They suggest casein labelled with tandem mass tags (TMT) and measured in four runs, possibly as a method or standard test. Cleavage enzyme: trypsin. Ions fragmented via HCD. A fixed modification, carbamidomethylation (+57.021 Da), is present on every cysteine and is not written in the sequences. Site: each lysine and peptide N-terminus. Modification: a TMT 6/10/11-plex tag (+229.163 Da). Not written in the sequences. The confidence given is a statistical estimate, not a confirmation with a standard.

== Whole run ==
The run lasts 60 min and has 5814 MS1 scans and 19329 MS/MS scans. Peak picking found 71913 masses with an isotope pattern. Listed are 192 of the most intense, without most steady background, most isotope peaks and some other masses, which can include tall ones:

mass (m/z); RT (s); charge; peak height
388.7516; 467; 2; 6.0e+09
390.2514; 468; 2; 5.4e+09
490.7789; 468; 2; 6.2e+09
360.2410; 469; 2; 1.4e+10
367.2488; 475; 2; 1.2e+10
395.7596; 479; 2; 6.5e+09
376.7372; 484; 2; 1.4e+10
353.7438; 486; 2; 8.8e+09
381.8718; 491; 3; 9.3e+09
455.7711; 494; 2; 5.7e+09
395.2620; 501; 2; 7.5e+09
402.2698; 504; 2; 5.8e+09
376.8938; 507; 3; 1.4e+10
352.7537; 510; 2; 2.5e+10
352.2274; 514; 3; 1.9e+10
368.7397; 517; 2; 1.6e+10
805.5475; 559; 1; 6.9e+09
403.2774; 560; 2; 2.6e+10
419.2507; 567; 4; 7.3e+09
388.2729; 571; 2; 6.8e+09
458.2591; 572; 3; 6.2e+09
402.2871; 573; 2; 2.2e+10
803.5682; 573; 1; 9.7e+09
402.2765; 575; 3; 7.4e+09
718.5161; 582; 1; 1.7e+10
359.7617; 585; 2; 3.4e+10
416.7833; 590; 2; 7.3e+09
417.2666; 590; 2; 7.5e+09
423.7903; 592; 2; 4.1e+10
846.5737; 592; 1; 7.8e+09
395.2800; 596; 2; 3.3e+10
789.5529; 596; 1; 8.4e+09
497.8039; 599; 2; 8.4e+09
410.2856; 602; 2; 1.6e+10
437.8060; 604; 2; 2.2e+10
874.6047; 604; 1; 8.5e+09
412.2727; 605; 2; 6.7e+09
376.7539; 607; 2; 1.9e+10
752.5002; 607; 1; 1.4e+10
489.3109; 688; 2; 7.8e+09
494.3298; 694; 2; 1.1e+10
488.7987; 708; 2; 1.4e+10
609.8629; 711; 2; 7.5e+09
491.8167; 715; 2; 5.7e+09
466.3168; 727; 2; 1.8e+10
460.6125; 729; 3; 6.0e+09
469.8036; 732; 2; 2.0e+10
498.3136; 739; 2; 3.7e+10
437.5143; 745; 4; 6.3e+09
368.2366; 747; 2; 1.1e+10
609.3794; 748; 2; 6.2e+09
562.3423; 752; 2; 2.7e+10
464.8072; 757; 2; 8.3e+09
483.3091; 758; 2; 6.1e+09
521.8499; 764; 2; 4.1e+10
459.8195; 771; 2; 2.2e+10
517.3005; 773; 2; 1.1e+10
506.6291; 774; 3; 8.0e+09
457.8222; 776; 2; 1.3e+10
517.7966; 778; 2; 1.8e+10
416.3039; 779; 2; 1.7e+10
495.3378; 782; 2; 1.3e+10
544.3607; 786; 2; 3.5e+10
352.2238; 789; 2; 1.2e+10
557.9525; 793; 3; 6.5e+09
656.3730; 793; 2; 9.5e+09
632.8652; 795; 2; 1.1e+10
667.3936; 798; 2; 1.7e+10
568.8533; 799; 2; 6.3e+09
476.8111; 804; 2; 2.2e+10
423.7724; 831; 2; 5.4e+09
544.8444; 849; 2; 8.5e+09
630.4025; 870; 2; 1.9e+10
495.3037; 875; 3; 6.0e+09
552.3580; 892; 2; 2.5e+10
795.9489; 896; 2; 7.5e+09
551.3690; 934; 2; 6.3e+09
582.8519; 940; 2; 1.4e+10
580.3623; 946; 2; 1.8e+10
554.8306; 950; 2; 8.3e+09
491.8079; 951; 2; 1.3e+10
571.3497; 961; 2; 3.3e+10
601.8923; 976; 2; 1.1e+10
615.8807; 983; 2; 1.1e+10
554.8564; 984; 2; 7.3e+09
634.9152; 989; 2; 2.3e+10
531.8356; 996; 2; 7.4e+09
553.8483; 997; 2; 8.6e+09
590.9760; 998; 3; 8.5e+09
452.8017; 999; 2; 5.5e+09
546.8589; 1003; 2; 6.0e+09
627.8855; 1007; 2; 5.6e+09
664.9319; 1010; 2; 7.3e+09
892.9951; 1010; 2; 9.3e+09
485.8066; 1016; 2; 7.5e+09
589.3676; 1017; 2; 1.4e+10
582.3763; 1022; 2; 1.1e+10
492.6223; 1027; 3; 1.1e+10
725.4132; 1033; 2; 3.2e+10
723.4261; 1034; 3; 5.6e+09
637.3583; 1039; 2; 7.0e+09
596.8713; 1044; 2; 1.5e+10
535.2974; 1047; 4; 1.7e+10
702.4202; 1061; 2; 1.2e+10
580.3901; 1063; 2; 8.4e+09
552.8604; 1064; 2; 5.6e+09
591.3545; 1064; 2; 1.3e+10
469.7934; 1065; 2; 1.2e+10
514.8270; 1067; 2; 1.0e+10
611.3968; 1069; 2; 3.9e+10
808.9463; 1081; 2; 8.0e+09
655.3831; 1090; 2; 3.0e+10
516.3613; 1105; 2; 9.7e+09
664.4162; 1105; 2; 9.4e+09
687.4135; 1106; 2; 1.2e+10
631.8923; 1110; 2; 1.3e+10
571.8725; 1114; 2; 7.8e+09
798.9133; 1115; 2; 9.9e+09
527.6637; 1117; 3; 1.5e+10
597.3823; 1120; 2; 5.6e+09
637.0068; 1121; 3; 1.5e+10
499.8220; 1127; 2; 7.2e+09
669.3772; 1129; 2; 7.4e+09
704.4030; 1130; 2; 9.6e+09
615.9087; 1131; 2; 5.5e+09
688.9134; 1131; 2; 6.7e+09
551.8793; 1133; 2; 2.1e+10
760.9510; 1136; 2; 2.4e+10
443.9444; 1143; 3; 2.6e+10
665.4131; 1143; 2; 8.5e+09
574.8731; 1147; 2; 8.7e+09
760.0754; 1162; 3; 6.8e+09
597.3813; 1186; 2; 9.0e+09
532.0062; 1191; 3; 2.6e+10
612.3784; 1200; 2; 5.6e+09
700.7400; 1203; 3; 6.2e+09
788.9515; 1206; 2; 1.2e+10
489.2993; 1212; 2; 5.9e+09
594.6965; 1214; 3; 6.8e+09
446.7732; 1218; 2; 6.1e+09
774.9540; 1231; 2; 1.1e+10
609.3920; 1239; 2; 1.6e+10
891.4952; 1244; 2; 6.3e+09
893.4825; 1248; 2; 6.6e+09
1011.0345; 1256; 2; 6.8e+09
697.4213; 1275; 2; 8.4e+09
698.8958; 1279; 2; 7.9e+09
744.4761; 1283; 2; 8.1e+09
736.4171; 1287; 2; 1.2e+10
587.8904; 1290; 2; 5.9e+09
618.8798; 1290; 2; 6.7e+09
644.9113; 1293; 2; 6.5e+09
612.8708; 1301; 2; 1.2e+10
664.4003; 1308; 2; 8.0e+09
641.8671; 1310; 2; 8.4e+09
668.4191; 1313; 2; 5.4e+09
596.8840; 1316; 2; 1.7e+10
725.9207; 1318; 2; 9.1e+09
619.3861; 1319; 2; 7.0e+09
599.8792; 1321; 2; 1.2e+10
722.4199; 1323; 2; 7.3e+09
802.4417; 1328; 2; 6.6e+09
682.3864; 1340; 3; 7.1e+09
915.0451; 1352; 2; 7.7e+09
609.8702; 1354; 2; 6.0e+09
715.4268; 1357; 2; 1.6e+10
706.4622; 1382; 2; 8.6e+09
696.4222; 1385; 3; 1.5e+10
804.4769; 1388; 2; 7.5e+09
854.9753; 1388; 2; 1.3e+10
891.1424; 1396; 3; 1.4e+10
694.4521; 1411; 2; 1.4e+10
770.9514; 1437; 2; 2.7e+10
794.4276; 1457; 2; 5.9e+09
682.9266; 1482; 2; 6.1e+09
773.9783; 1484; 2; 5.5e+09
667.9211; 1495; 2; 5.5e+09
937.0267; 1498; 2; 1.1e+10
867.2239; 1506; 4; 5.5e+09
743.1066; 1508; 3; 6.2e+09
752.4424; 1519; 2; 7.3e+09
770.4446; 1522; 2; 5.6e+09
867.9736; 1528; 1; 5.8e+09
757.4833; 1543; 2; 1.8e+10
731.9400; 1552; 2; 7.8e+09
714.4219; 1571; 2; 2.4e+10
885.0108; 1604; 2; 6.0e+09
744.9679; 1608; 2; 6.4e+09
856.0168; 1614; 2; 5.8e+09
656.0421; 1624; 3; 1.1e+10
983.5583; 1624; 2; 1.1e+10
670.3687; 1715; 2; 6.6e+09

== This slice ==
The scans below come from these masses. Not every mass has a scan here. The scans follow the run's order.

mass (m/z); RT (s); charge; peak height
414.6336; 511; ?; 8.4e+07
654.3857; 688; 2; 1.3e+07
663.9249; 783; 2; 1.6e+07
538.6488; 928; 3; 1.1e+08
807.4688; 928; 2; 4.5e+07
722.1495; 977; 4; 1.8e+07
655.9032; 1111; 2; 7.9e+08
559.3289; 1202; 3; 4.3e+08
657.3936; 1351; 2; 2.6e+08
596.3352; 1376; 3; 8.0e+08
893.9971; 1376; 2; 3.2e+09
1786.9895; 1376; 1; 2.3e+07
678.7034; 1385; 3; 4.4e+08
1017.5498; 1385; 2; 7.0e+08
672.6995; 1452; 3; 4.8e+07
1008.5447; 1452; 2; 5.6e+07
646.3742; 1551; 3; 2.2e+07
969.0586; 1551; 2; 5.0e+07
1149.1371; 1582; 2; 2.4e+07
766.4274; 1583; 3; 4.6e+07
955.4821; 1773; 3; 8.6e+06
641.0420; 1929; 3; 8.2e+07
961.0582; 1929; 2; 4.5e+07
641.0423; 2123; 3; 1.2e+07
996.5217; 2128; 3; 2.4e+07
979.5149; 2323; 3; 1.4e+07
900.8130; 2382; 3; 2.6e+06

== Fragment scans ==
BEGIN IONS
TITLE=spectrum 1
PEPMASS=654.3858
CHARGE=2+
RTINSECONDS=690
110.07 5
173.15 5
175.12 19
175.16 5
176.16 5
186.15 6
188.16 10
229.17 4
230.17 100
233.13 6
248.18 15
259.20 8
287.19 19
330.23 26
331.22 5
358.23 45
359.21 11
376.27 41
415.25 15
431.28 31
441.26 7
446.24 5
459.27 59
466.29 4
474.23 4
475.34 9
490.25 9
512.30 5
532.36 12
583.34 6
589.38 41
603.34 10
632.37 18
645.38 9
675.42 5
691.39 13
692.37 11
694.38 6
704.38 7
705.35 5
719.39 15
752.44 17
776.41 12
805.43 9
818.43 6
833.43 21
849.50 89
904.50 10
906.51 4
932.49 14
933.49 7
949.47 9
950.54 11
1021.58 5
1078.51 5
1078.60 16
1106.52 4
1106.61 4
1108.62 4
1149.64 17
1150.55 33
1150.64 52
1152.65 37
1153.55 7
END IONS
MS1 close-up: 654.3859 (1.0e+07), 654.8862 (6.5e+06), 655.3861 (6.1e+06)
Marked peaks:
ion	m/z
y1	376.27
y2	475.34
y3	532.36
y4	589.38
y5	752.44
y6	849.50
y7	950.54
y8	1021.58
b1	287.19
b2	358.23
b3	459.27
b5	719.39
b6	776.41
b7	833.43
b8	932.49
b3-H2O	441.26
a1	259.20
a2	330.23
a3	431.28
a5	691.39
a8	904.50
prec-H2O^2	645.38
int PYGGV	474.23
intact tag	230.17
Top hit: GATPYGGVK, 0.99

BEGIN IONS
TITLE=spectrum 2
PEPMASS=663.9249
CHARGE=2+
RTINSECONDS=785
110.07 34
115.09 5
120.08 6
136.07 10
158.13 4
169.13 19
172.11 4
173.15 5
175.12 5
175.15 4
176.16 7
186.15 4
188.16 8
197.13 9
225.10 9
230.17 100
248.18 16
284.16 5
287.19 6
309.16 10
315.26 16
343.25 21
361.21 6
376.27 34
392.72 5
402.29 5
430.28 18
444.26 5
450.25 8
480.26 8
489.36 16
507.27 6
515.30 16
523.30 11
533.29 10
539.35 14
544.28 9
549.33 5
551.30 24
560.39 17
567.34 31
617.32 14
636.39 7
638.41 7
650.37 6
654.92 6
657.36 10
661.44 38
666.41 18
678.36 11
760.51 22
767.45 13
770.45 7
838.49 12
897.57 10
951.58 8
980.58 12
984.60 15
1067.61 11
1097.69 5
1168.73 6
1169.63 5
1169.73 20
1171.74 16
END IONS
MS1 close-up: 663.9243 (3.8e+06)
Marked peaks:
ion	m/z
y1	376.27
y2	489.36
y3	560.39
y4	661.44
y5	760.51
y6	897.57
y7	984.60
b1	343.25
b2	430.28
b3	567.34
b4	666.41
b5	767.45
b6	838.49
b7	951.58
b3-H2O	549.33
a1	315.26
a2	402.29
a3	539.35
a4	638.41
prec-H2O^2	654.92
int SH	225.10
immonium H	110.07
intact tag	230.17
Top hit: LSHVTALK, 0.99

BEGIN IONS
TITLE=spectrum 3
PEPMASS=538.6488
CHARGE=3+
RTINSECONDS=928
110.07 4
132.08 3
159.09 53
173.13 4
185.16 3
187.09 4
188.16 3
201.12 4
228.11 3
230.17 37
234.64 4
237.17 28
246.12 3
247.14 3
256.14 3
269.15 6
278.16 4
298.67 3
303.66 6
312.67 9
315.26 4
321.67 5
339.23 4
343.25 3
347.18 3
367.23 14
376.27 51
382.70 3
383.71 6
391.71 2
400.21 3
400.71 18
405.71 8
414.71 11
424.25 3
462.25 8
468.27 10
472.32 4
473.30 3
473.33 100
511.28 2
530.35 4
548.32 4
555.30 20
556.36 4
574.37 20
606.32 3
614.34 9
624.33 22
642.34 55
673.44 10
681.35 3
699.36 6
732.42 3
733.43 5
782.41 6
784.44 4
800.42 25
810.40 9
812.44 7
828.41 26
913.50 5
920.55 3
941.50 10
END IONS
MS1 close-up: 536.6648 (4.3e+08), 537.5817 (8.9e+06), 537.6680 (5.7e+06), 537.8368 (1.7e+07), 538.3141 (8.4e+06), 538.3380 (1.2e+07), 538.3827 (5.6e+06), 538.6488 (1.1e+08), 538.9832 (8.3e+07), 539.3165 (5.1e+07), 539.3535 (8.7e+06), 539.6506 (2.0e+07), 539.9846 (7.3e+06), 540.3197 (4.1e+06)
Marked peaks:
ion	m/z
y1	376.27
y2	473.33
y2^2	237.17
y3	574.37
y4	673.44
b1	367.23
b2	468.27
b2^2	234.64
b3	555.30
b3^2	278.16
b4	642.34
b4^2	321.67
b5	828.41
b5^2	414.71
b6	941.50
y3-H2O	556.36
b3-H2O^2	269.15
b4-H2O	624.33
b4-H2O^2	312.67
b5-H2O	810.40
b5-H2O^2	405.71
b6-H2O^2	462.25
a1	339.23
a4	614.34
a5	800.42
a6	913.50
int VT-CO	173.13
int VT	201.12
immonium H	110.07
immonium W	159.09
intact tag	230.17
Top hit: HTSSWLVTPK, 0.99

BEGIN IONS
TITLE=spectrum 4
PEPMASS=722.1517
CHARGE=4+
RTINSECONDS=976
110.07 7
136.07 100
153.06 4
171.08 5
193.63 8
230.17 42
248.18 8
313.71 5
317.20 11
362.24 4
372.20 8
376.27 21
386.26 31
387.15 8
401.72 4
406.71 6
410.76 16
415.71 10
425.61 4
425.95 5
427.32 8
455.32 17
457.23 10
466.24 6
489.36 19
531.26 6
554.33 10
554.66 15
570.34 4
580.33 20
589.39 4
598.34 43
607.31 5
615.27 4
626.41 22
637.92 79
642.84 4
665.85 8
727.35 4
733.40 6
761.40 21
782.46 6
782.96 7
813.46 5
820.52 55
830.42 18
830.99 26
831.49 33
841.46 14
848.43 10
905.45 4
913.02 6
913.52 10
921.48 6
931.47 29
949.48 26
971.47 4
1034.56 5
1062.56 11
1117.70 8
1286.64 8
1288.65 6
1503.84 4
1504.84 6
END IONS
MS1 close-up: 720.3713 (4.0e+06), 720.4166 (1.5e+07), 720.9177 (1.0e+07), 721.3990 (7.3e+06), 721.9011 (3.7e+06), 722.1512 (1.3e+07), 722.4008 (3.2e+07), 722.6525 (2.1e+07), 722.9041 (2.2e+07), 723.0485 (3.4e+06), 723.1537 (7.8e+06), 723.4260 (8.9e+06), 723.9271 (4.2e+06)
Marked peaks:
ion	m/z
y1	376.27
y2	489.36
y3	626.41
y3^2	313.71
y4^2	362.24
y5	820.52
y5^2	410.76
y6^2	589.39
y7^2	637.92
y7^3	425.61
y10^2	782.46
y11^2	830.99
y11^3	554.33
b1	317.20
b4	598.34
b5	761.40
b6	848.43
b7	949.48
b8	1062.56
b4-H2O	580.33
b6-H2O	830.42
b7-H2O	931.47
a2	386.26
a4	570.34
a5	733.40
a7	921.48
a8	1034.56
int PSSD	387.15
int PK-CO	427.32
int PK	455.32
int PSSDPK	841.46
immonium H	110.07
immonium Y	136.07
intact tag	230.17
y7^3 M+1	425.95
y11^3 M+1	554.66
y10^2 M+1	782.96
y11^2 M+1	831.49
Top hit: SPPSYSTLYPSSDPKPPHLK, 0.99

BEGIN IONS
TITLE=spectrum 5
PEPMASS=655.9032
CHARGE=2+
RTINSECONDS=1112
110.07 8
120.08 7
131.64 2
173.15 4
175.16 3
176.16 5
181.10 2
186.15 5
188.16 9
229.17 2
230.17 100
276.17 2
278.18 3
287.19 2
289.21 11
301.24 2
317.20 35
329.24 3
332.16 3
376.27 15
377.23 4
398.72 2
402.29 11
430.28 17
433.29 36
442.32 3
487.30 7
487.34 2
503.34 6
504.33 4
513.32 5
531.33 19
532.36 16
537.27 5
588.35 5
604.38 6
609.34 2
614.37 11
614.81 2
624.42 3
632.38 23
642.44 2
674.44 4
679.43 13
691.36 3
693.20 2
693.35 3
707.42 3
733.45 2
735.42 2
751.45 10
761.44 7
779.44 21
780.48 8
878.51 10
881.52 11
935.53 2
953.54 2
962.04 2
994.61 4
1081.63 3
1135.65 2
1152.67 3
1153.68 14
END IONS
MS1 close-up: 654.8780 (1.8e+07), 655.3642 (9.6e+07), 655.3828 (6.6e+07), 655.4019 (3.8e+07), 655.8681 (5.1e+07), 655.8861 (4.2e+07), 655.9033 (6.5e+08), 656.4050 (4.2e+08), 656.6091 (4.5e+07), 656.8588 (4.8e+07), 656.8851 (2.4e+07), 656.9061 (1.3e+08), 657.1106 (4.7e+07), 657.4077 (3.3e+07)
Marked peaks:
ion	m/z
y1	376.27
y2	433.29
y3	532.36
y4	679.43
y5	780.48
y6	881.52
y7	994.61
b1	317.20
b2	430.28
b3	531.33
b4	632.38
b5	779.44
b6	878.51
b7	935.53
b3-H2O	513.32
b4-H2O	614.37
b5-H2O	761.44
a1	289.21
a2	402.29
a3	503.34
a4	604.38
a5	751.45
immonium F	120.08
intact tag	230.17
Top hit: SLTTFVGK, 0.99

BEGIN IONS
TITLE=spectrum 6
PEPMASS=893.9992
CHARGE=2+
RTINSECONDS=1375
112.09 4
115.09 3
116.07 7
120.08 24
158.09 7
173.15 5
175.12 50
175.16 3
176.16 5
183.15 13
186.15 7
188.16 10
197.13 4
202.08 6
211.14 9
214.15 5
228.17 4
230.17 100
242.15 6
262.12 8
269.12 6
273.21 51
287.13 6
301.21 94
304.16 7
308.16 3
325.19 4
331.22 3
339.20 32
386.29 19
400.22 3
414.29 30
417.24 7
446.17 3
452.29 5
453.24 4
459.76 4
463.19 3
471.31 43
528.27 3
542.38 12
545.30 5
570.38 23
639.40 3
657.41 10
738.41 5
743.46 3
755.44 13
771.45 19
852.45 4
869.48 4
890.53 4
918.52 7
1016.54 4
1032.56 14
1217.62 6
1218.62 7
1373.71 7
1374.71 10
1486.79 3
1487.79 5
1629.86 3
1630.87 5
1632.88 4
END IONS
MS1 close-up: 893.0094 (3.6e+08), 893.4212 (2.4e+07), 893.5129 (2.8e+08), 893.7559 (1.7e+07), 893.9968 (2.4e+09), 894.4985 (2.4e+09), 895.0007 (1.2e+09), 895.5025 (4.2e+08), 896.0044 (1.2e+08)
Marked peaks:
ion	m/z
y1	175.12
y2	304.16
y3	417.24
y4	545.30
y6	755.44
y7	869.48
y8	1016.54
y10	1217.62
y12	1373.71
y13	1486.79
b1	301.21
b2	414.29
b3	471.31
b4	570.38
b5	657.41
b6	771.45
b7	918.52
b8	1032.56
y1-NH3	158.09
y2-NH3	287.13
y3-NH3	400.22
y4-NH3	528.27
y6-NH3	738.41
y7-NH3	852.45
b5-H2O	639.40
a1	273.21
a2	386.29
a4	542.38
a6	743.46
a7	890.53
int PL-CO	183.15
int SN	202.08
int PL	211.14
int LQ-CO	214.15
int LQ	242.15
int NF	262.12
int NPL	325.19
int PLQ	339.20
int PLQI	452.29
int NPLQ	453.24
int SNFN	463.19
immonium R-NH3	112.09
immonium F	120.08
intact tag	230.17
y10 M+1	1218.62
y12 M+1	1374.71
Top hit: AIGVSNFNPLQIER, 0.99

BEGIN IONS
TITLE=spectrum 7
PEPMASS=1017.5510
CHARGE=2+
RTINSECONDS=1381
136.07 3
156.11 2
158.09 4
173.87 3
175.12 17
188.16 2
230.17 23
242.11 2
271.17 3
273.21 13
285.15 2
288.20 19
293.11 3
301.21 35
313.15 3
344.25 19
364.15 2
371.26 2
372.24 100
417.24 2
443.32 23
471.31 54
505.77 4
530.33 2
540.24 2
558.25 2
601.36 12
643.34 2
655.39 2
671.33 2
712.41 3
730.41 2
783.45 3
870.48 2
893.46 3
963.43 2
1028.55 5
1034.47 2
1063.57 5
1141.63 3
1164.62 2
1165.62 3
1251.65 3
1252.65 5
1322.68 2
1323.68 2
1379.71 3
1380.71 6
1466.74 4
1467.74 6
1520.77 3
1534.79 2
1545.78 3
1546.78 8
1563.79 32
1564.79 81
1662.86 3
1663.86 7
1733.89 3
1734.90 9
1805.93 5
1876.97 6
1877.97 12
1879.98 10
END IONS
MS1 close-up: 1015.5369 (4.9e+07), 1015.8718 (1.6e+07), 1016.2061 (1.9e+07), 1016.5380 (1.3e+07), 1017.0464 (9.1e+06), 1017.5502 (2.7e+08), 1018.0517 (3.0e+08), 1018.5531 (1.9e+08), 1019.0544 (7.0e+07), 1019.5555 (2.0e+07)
Marked peaks:
ion	m/z
y1	175.12
y2	288.20
y3	417.24
y4	530.33
y5	601.36
y6	730.41
y7	893.46
y9	1063.57
y10	1164.62
y11	1251.65
y12	1322.68
y13	1379.71
y14	1466.74
y15	1563.79
y16	1662.86
y17	1733.89
b1	301.21
b2	372.24
b3	471.31
b5	655.39
b6	712.41
b7	783.45
b8	870.48
b10	1028.55
b11	1141.63
y1-NH3	158.09
y2-NH3	271.17
y15-H2O	1545.78
a1	273.21
a2	344.25
a3	443.32
int PSG	242.11
int YE	293.11
int PSGA	313.15
int YEA	364.15
immonium Y	136.07
intact tag	230.17
y12 M+1	1323.68
y14 M+1	1467.74
Top hit: AAVPSGASTGIYEALELR, 0.99

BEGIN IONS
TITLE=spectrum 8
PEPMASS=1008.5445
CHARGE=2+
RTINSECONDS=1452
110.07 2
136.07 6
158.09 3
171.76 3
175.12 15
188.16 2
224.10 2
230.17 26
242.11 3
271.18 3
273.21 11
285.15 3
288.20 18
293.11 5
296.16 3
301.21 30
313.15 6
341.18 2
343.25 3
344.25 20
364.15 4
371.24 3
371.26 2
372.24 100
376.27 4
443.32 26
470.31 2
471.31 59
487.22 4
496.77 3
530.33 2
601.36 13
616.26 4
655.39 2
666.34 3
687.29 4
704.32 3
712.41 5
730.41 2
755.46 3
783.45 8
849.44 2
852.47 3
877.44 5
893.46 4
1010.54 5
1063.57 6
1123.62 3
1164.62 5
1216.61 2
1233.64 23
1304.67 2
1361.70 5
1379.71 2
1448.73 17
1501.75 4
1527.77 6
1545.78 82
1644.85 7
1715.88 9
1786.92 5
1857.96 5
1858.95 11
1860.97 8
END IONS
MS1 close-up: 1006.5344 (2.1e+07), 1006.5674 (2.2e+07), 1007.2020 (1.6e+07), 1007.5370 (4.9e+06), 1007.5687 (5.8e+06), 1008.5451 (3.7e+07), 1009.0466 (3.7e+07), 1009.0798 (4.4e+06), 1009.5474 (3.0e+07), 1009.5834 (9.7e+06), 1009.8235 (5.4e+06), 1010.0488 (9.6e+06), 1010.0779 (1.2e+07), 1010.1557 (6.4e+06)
Against scan 7, the neutral mass is about 18.01 Da lighter. The peaks in common include that scan's y1, y2, y4, y5, y6, y7, y9 and y10. Moved by the same mass: that scan's b8 to 852.47, b10 to 1010.54, b11 to 1123.62, y11 to 1233.64, y12 to 1304.67.
Marked peaks:
ion	m/z
y1	175.12
y2	288.20
y4	530.33
y5	601.36
y6	730.41
y7	893.46
y9	1063.57
y10	1164.62
y11	1233.64
y12	1304.67
y13	1361.70
y14	1448.73
y15	1545.78
y16	1644.85
y17	1715.88
b1	301.21
b2	372.24
b3	471.31
b5	655.39
b6	712.41
b7	783.45
b8	852.47
b10	1010.54
b11	1123.62
y1-NH3	158.09
y2-NH3	271.18
y11-NH3	1216.61
y15-H2O	1527.77
y17-H2O^2	849.44
a1	273.21
a2	344.25
a3	443.32
a7	755.46
int PSG-H2O	224.10
int PSG	242.11
int YE	293.11
int PSGA	313.15
int VPSG	341.18
int YEA	364.15
immonium Y	136.07
intact tag	230.17
Top hit: AAVPSGAS[Dehydrated]TGIYEALELR, 0.85; alternatively other, 0.15

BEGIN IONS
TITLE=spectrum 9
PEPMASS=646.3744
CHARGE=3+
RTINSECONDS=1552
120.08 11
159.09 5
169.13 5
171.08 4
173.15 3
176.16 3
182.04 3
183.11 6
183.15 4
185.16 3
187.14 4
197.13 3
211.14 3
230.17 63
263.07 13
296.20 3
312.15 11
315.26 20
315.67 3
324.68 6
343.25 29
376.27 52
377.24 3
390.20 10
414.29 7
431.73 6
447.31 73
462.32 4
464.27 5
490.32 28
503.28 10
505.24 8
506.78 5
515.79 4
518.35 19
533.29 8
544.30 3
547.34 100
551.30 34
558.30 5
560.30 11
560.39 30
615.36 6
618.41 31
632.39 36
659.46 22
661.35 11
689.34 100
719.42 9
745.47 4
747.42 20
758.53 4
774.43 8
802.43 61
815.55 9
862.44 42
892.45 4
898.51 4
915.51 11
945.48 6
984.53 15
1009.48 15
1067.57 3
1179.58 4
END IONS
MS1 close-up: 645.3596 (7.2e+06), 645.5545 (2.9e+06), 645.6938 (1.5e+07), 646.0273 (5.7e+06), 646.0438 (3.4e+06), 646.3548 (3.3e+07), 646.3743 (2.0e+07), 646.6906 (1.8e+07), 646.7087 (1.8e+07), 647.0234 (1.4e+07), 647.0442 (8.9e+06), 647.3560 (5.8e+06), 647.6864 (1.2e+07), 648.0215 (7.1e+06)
Marked peaks:
ion	m/z
y1	376.27
y2	447.31
y3	560.39
y4	659.46
y5	758.53
y6	815.55
b1	377.24
b2	464.27
b3	551.30
b5	747.42
b6	862.44
b7	1009.48
b9	1179.58
b3-H2O	533.29
b7-CH4SO	945.48
a5	719.42
int PVD	312.15
immonium F	120.08
intact tag	230.17
Top hit: FSSPVDM[Oxidation]LGVVLAK, 0.99

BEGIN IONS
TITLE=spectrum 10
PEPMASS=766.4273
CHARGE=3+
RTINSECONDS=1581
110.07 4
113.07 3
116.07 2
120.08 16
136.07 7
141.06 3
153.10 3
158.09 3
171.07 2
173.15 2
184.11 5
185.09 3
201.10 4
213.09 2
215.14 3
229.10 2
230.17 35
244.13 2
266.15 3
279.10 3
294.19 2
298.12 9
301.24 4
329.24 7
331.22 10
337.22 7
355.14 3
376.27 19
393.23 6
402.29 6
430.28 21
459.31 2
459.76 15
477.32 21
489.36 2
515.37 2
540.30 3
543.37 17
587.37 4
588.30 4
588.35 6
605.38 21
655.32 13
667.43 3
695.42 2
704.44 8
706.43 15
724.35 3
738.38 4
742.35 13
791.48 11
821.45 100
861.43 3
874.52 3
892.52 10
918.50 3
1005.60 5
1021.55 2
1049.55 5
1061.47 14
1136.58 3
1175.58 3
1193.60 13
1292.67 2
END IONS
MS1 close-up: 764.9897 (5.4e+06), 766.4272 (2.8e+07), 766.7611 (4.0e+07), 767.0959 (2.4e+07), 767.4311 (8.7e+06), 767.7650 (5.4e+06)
Marked peaks:
ion	m/z
y1	376.27
y2	477.32
y3	605.38
y4	704.44
y5	791.48
y6	892.52
y7	1005.60
b1	329.24
b2	430.28
b3	543.37
b4	706.43
b5	821.45
b6	918.50
b7	1049.55
b8	1136.58
b9	1193.60
b10	1292.67
y2-H2O	459.31
y3-H2O	587.37
y3-NH3	588.35
y3-H2O^2	294.19
y6-H2O	874.52
b9-H2O	1175.58
a1	301.24
a2	402.29
a3	515.37
a7	1021.55
int DP-CO	185.09
int PM-CO	201.10
int DP	213.09
int TL	215.14
int PM	229.10
int SGV	244.13
int YD	279.10
immonium Y	136.07
intact tag	230.17
Top hit: VTLYDPMSGVLTSVQTK, 0.99

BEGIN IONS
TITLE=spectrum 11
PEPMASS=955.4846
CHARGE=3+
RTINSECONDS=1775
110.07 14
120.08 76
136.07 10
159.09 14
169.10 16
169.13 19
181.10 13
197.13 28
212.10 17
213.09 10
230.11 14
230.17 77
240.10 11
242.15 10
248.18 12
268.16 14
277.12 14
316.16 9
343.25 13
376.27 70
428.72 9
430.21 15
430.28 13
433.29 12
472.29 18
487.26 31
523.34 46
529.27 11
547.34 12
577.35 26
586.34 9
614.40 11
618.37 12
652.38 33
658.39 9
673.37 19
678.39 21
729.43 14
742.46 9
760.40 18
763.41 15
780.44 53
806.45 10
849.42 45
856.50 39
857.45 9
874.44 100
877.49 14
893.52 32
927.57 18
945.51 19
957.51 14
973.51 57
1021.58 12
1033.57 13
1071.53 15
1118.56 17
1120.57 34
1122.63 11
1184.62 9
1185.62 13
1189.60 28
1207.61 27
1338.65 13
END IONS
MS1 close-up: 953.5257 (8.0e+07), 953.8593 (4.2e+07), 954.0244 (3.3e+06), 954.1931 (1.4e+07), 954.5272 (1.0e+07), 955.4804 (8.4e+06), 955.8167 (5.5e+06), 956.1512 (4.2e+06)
Marked peaks:
ion	m/z
y1	376.27
y2	523.34
y3	652.38
y4	780.44
y5	893.52
y6	1021.58
y7	1122.63
b1	343.25
b2	472.29
b4	586.34
b5	673.37
b6	760.40
b7	874.44
b8	973.51
b9	1120.57
b10	1207.61
b11	1338.65
y4-NH3	763.41
b10-H2O	1189.60
a8	945.51
int QT-H2O	212.10
int QT	230.11
int QI	242.15
int FE	277.12
immonium F	120.08
intact tag	230.17
Top hit: LEGGSSNVFSMFEQTQIQEFK, 0.50; alternatively IEGGSSNVFSMFEQTQIQEFK, 0.50
These differ only by I and L, which have the same mass.

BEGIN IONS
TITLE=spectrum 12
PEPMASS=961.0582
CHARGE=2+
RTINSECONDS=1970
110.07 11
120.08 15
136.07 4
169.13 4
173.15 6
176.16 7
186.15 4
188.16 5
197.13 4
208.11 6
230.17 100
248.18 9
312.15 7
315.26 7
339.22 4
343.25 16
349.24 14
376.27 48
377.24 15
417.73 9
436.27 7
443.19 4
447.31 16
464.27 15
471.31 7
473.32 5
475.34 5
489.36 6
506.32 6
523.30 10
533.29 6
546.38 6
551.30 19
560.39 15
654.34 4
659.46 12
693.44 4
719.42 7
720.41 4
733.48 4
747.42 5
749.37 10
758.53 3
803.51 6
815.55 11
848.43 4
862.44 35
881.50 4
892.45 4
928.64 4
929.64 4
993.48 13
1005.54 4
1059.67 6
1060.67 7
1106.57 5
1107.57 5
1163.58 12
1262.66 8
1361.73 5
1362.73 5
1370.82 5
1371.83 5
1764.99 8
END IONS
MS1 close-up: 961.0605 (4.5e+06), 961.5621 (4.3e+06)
Relative to scan 9, this peptide measures about 16.00 Da lighter. Recurring here: that scan's b5, b6, y1, y2, y3, y4, y5 and y6. Shifted by that mass: scan 9's b7 to 993.48, b9 to 1163.58.
Marked peaks:
ion	m/z
y1	376.27
y2	447.31
y3	560.39
y4	659.46
y5	758.53
y6	815.55
y7	928.64
y8	1059.67
y11	1370.82
b1	377.24
b2	464.27
b3	551.30
b5	747.42
b6	862.44
b7	993.48
b8	1106.57
b9	1163.58
b10	1262.66
b11	1361.73
b3-H2O	533.29
a1	349.24
a2	436.27
a3	523.30
a5	719.42
int PV-CO	169.13
int PV	197.13
int PVD	312.15
int PVDM	443.19
immonium F	120.08
intact tag	230.17
y7 M+1	929.64
y8 M+1	1060.67
b8 M+1	1107.57
b11 M+1	1362.73
y11 M+1	1371.83
Top hit: FSSPVDMLGVVLAK, 0.99

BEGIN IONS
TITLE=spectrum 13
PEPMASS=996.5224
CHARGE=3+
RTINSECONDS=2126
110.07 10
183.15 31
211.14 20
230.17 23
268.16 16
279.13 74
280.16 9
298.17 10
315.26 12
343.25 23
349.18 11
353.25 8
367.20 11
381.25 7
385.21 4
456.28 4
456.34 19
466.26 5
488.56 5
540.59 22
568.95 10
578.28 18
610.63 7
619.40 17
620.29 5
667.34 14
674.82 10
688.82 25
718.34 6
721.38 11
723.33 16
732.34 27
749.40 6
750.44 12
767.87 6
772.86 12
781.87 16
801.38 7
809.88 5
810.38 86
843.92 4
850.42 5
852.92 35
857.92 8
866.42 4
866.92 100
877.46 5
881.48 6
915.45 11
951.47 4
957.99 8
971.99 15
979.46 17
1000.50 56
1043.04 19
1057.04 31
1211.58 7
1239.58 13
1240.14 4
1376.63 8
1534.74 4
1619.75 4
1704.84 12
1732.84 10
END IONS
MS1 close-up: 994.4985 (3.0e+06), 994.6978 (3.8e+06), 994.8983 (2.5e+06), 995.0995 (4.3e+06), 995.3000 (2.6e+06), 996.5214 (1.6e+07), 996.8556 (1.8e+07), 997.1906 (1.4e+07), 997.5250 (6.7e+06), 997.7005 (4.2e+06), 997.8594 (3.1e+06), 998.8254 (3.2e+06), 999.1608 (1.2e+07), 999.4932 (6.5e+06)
Marked peaks:
ion	m/z
y2	279.13
b4	721.38
b5	850.42
b6	979.46
b8	1239.58
b8^2	620.29
b9	1376.63
b9^2	688.82
b10^2	732.34
b11^2	781.87
b12	1619.75
b12^2	810.38
b13	1732.84
b13^2	866.92
b14^2	915.45
b15^2	971.99
b16^2	1000.50
b17^2	1057.04
b10-H2O^2	723.33
b11-H2O^2	772.86
b12-H2O^2	801.38
b13-H2O^2	857.92
b21-H2O^2	1240.14
a6	951.47
a8	1211.58
a13	1704.84
int LP-CO	183.15
int LP	211.14
int GLP	268.16
int PLS-H2O	280.16
int PLS	298.17
int GLPI	381.25
int PLSS	385.21
immonium H	110.07
intact tag	230.17
Top hit: YRGDEEPYHSVGLPIGLPLSSVIPY, 0.99

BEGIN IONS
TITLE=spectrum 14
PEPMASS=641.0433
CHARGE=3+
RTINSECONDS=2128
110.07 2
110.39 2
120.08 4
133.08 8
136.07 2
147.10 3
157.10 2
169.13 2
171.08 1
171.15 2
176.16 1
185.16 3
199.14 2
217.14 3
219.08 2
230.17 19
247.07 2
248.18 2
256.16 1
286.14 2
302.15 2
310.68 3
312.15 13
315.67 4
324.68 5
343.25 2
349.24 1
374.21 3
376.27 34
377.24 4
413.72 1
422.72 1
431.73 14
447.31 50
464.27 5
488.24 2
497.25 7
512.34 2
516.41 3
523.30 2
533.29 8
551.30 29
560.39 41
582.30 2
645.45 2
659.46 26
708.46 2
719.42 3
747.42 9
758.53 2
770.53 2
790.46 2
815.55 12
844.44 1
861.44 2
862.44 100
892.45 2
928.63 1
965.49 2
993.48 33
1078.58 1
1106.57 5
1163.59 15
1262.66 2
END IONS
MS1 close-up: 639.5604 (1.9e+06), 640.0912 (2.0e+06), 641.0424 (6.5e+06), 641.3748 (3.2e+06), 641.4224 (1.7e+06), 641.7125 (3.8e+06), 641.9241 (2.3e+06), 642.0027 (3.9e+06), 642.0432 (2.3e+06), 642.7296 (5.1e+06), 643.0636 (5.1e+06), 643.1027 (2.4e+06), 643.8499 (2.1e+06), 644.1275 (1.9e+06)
The same neutral mass as scan 12, in a different charge state, but 3 min later. The peaks in common include that scan's b10, y1, y2, y3, y4, y5, y6 and y7.
Marked peaks:
ion	m/z
y1	376.27
y2	447.31
y3	560.39
y4	659.46
y5	758.53
y6	815.55
y7	928.63
b1	377.24
b2	464.27
b3	551.30
b5	747.42
b6	862.44
b7	993.48
b8	1106.57
b9	1163.59
b10	1262.66
b3-H2O	533.29
b6-H2O	844.44
a1	349.24
a3	523.30
a5	719.42
a7	965.49
a8	1078.58
int GV	157.10
int VV-CO	171.15
int VV	199.14
int DM-CO	219.08
int DM	247.07
int GVV	256.16
int MLG	302.15
int PVD	312.15
immonium F	120.08
intact tag	230.17
Top hit: FSSPVDMLGVVLAK, 0.99

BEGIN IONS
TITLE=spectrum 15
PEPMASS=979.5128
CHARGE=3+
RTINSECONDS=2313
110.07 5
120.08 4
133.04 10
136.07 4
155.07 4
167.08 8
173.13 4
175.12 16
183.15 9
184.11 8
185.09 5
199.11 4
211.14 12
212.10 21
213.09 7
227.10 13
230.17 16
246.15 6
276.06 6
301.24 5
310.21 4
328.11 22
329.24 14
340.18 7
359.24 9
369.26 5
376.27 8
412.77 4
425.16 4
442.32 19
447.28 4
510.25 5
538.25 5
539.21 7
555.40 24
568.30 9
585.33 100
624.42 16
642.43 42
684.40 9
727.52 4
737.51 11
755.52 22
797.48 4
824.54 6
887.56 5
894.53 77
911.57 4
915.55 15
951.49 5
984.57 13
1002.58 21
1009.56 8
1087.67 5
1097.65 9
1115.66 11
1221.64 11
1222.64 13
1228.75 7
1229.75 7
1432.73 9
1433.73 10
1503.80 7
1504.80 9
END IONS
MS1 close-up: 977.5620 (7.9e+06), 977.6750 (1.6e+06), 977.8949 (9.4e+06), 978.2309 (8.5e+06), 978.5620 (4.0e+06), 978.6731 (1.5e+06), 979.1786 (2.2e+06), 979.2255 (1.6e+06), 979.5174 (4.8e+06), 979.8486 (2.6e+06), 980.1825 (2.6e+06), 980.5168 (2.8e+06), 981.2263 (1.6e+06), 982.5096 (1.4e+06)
Marked peaks:
ion	m/z
y1	175.12
y2	246.15
y3	359.24
y5	585.33
y6	684.40
y7	797.48
y8	894.53
y9	1009.56
y11	1221.64
y13	1432.73
b1	329.24
b2	442.32
b3	555.40
b4	642.43
b5	755.52
b6	915.55
b7	1002.58
b8	1115.66
b9	1228.75
b11	1503.80
y5-NH3	568.30
b4-H2O	624.42
b5-H2O	737.51
b7-H2O	984.57
b8-H2O	1097.65
a1	301.24
a5	727.52
a8	1087.67
int PL-CO	183.15
int PN-CO	184.11
int DP-CO	185.09
int PE-CO	199.11
int PL	211.14
int PN	212.10
int DP	213.09
int PE	227.10
int CD	276.06
int PLV	310.21
int PDD	328.11
int PEI	340.18
int PDDP	425.16
int PDDPL	538.25
int PNPDD	539.21
immonium C(cam)	133.04
intact tag	230.17
y11 M+1	1222.64
b9 M+1	1229.75
y13 M+1	1433.73
b11 M+1	1504.80
Top hit: VLLSICSLLCDPNPDDPLVPEIAR picked at isotope +1, 0.90

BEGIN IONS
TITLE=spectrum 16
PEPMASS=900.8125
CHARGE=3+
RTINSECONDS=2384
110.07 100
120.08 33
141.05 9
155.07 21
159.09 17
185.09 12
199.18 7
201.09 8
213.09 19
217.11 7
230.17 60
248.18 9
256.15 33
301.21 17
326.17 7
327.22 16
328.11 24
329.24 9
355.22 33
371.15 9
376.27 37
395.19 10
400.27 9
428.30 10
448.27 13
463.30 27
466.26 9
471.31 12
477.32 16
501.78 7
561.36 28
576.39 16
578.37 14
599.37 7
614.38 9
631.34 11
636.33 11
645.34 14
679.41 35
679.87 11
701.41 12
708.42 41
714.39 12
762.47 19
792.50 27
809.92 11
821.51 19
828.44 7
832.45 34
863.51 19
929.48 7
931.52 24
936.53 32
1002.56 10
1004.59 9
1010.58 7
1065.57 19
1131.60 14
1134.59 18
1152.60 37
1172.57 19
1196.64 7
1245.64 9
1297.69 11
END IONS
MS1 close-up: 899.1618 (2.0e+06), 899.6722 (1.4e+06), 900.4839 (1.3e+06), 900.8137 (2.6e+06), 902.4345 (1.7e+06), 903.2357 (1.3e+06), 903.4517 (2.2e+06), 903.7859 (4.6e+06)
Marked peaks:
ion	m/z
y1	376.27
y2	463.30
y3	576.39
y4	762.47
y5	863.51
y6	1010.58
y8	1196.64
y9	1297.69
b1	301.21
b2	448.27
b3	561.36
b4	708.42
b5	821.51
b6	936.53
b7	1065.57
b8	1152.60
b9^2	645.34
b12^2	809.92
b8-H2O	1134.59
b9-H2O^2	636.33
immonium H	110.07
immonium F	120.08
immonium W	159.09
intact tag	230.17
Top hit: AFIFIDESHITDAFTWLSK picked at isotope +1, 0.99

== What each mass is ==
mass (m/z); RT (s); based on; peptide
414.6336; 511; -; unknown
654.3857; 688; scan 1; GATPYGGVK
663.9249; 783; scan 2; LSHVTALK
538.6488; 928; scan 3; HTSSWLVTPK
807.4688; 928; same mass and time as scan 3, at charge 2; HTSSWLVTPK
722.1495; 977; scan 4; SPPSYSTLYPSSDPKPPHLK
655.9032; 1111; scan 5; SLTTFVGK
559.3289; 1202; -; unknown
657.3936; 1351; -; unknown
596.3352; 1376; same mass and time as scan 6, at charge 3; AIGVSNFNPLQIER
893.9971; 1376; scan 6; AIGVSNFNPLQIER
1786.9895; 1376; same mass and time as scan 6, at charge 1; AIGVSNFNPLQIER
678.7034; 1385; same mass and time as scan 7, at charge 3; AAVPSGASTGIYEALELR
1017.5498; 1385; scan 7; AAVPSGASTGIYEALELR
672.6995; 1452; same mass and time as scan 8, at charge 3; AAVPSGAS[Dehydrated]TGIYEALELR
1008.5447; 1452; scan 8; AAVPSGAS[Dehydrated]TGIYEALELR
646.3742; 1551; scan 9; FSSPVDM[Oxidation]LGVVLAK
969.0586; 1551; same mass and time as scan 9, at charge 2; FSSPVDM[Oxidation]LGVVLAK
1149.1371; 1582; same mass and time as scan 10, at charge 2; VTLYDPMSGVLTSVQTK
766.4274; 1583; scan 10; VTLYDPMSGVLTSVQTK
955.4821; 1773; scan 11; LEGGSSNVFSMFEQTQIQEFK (I or L uncertain)
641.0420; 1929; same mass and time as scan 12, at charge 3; FSSPVDMLGVVLAK
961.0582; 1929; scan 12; FSSPVDMLGVVLAK
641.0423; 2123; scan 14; FSSPVDMLGVVLAK
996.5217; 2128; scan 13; YRGDEEPYHSVGLPIGLPLSSVIPY
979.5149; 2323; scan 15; VLLSICSLLCDPNPDDPLVPEIAR picked at isotope +1
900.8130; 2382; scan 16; AFIFIDESHITDAFTWLSK picked at isotope +1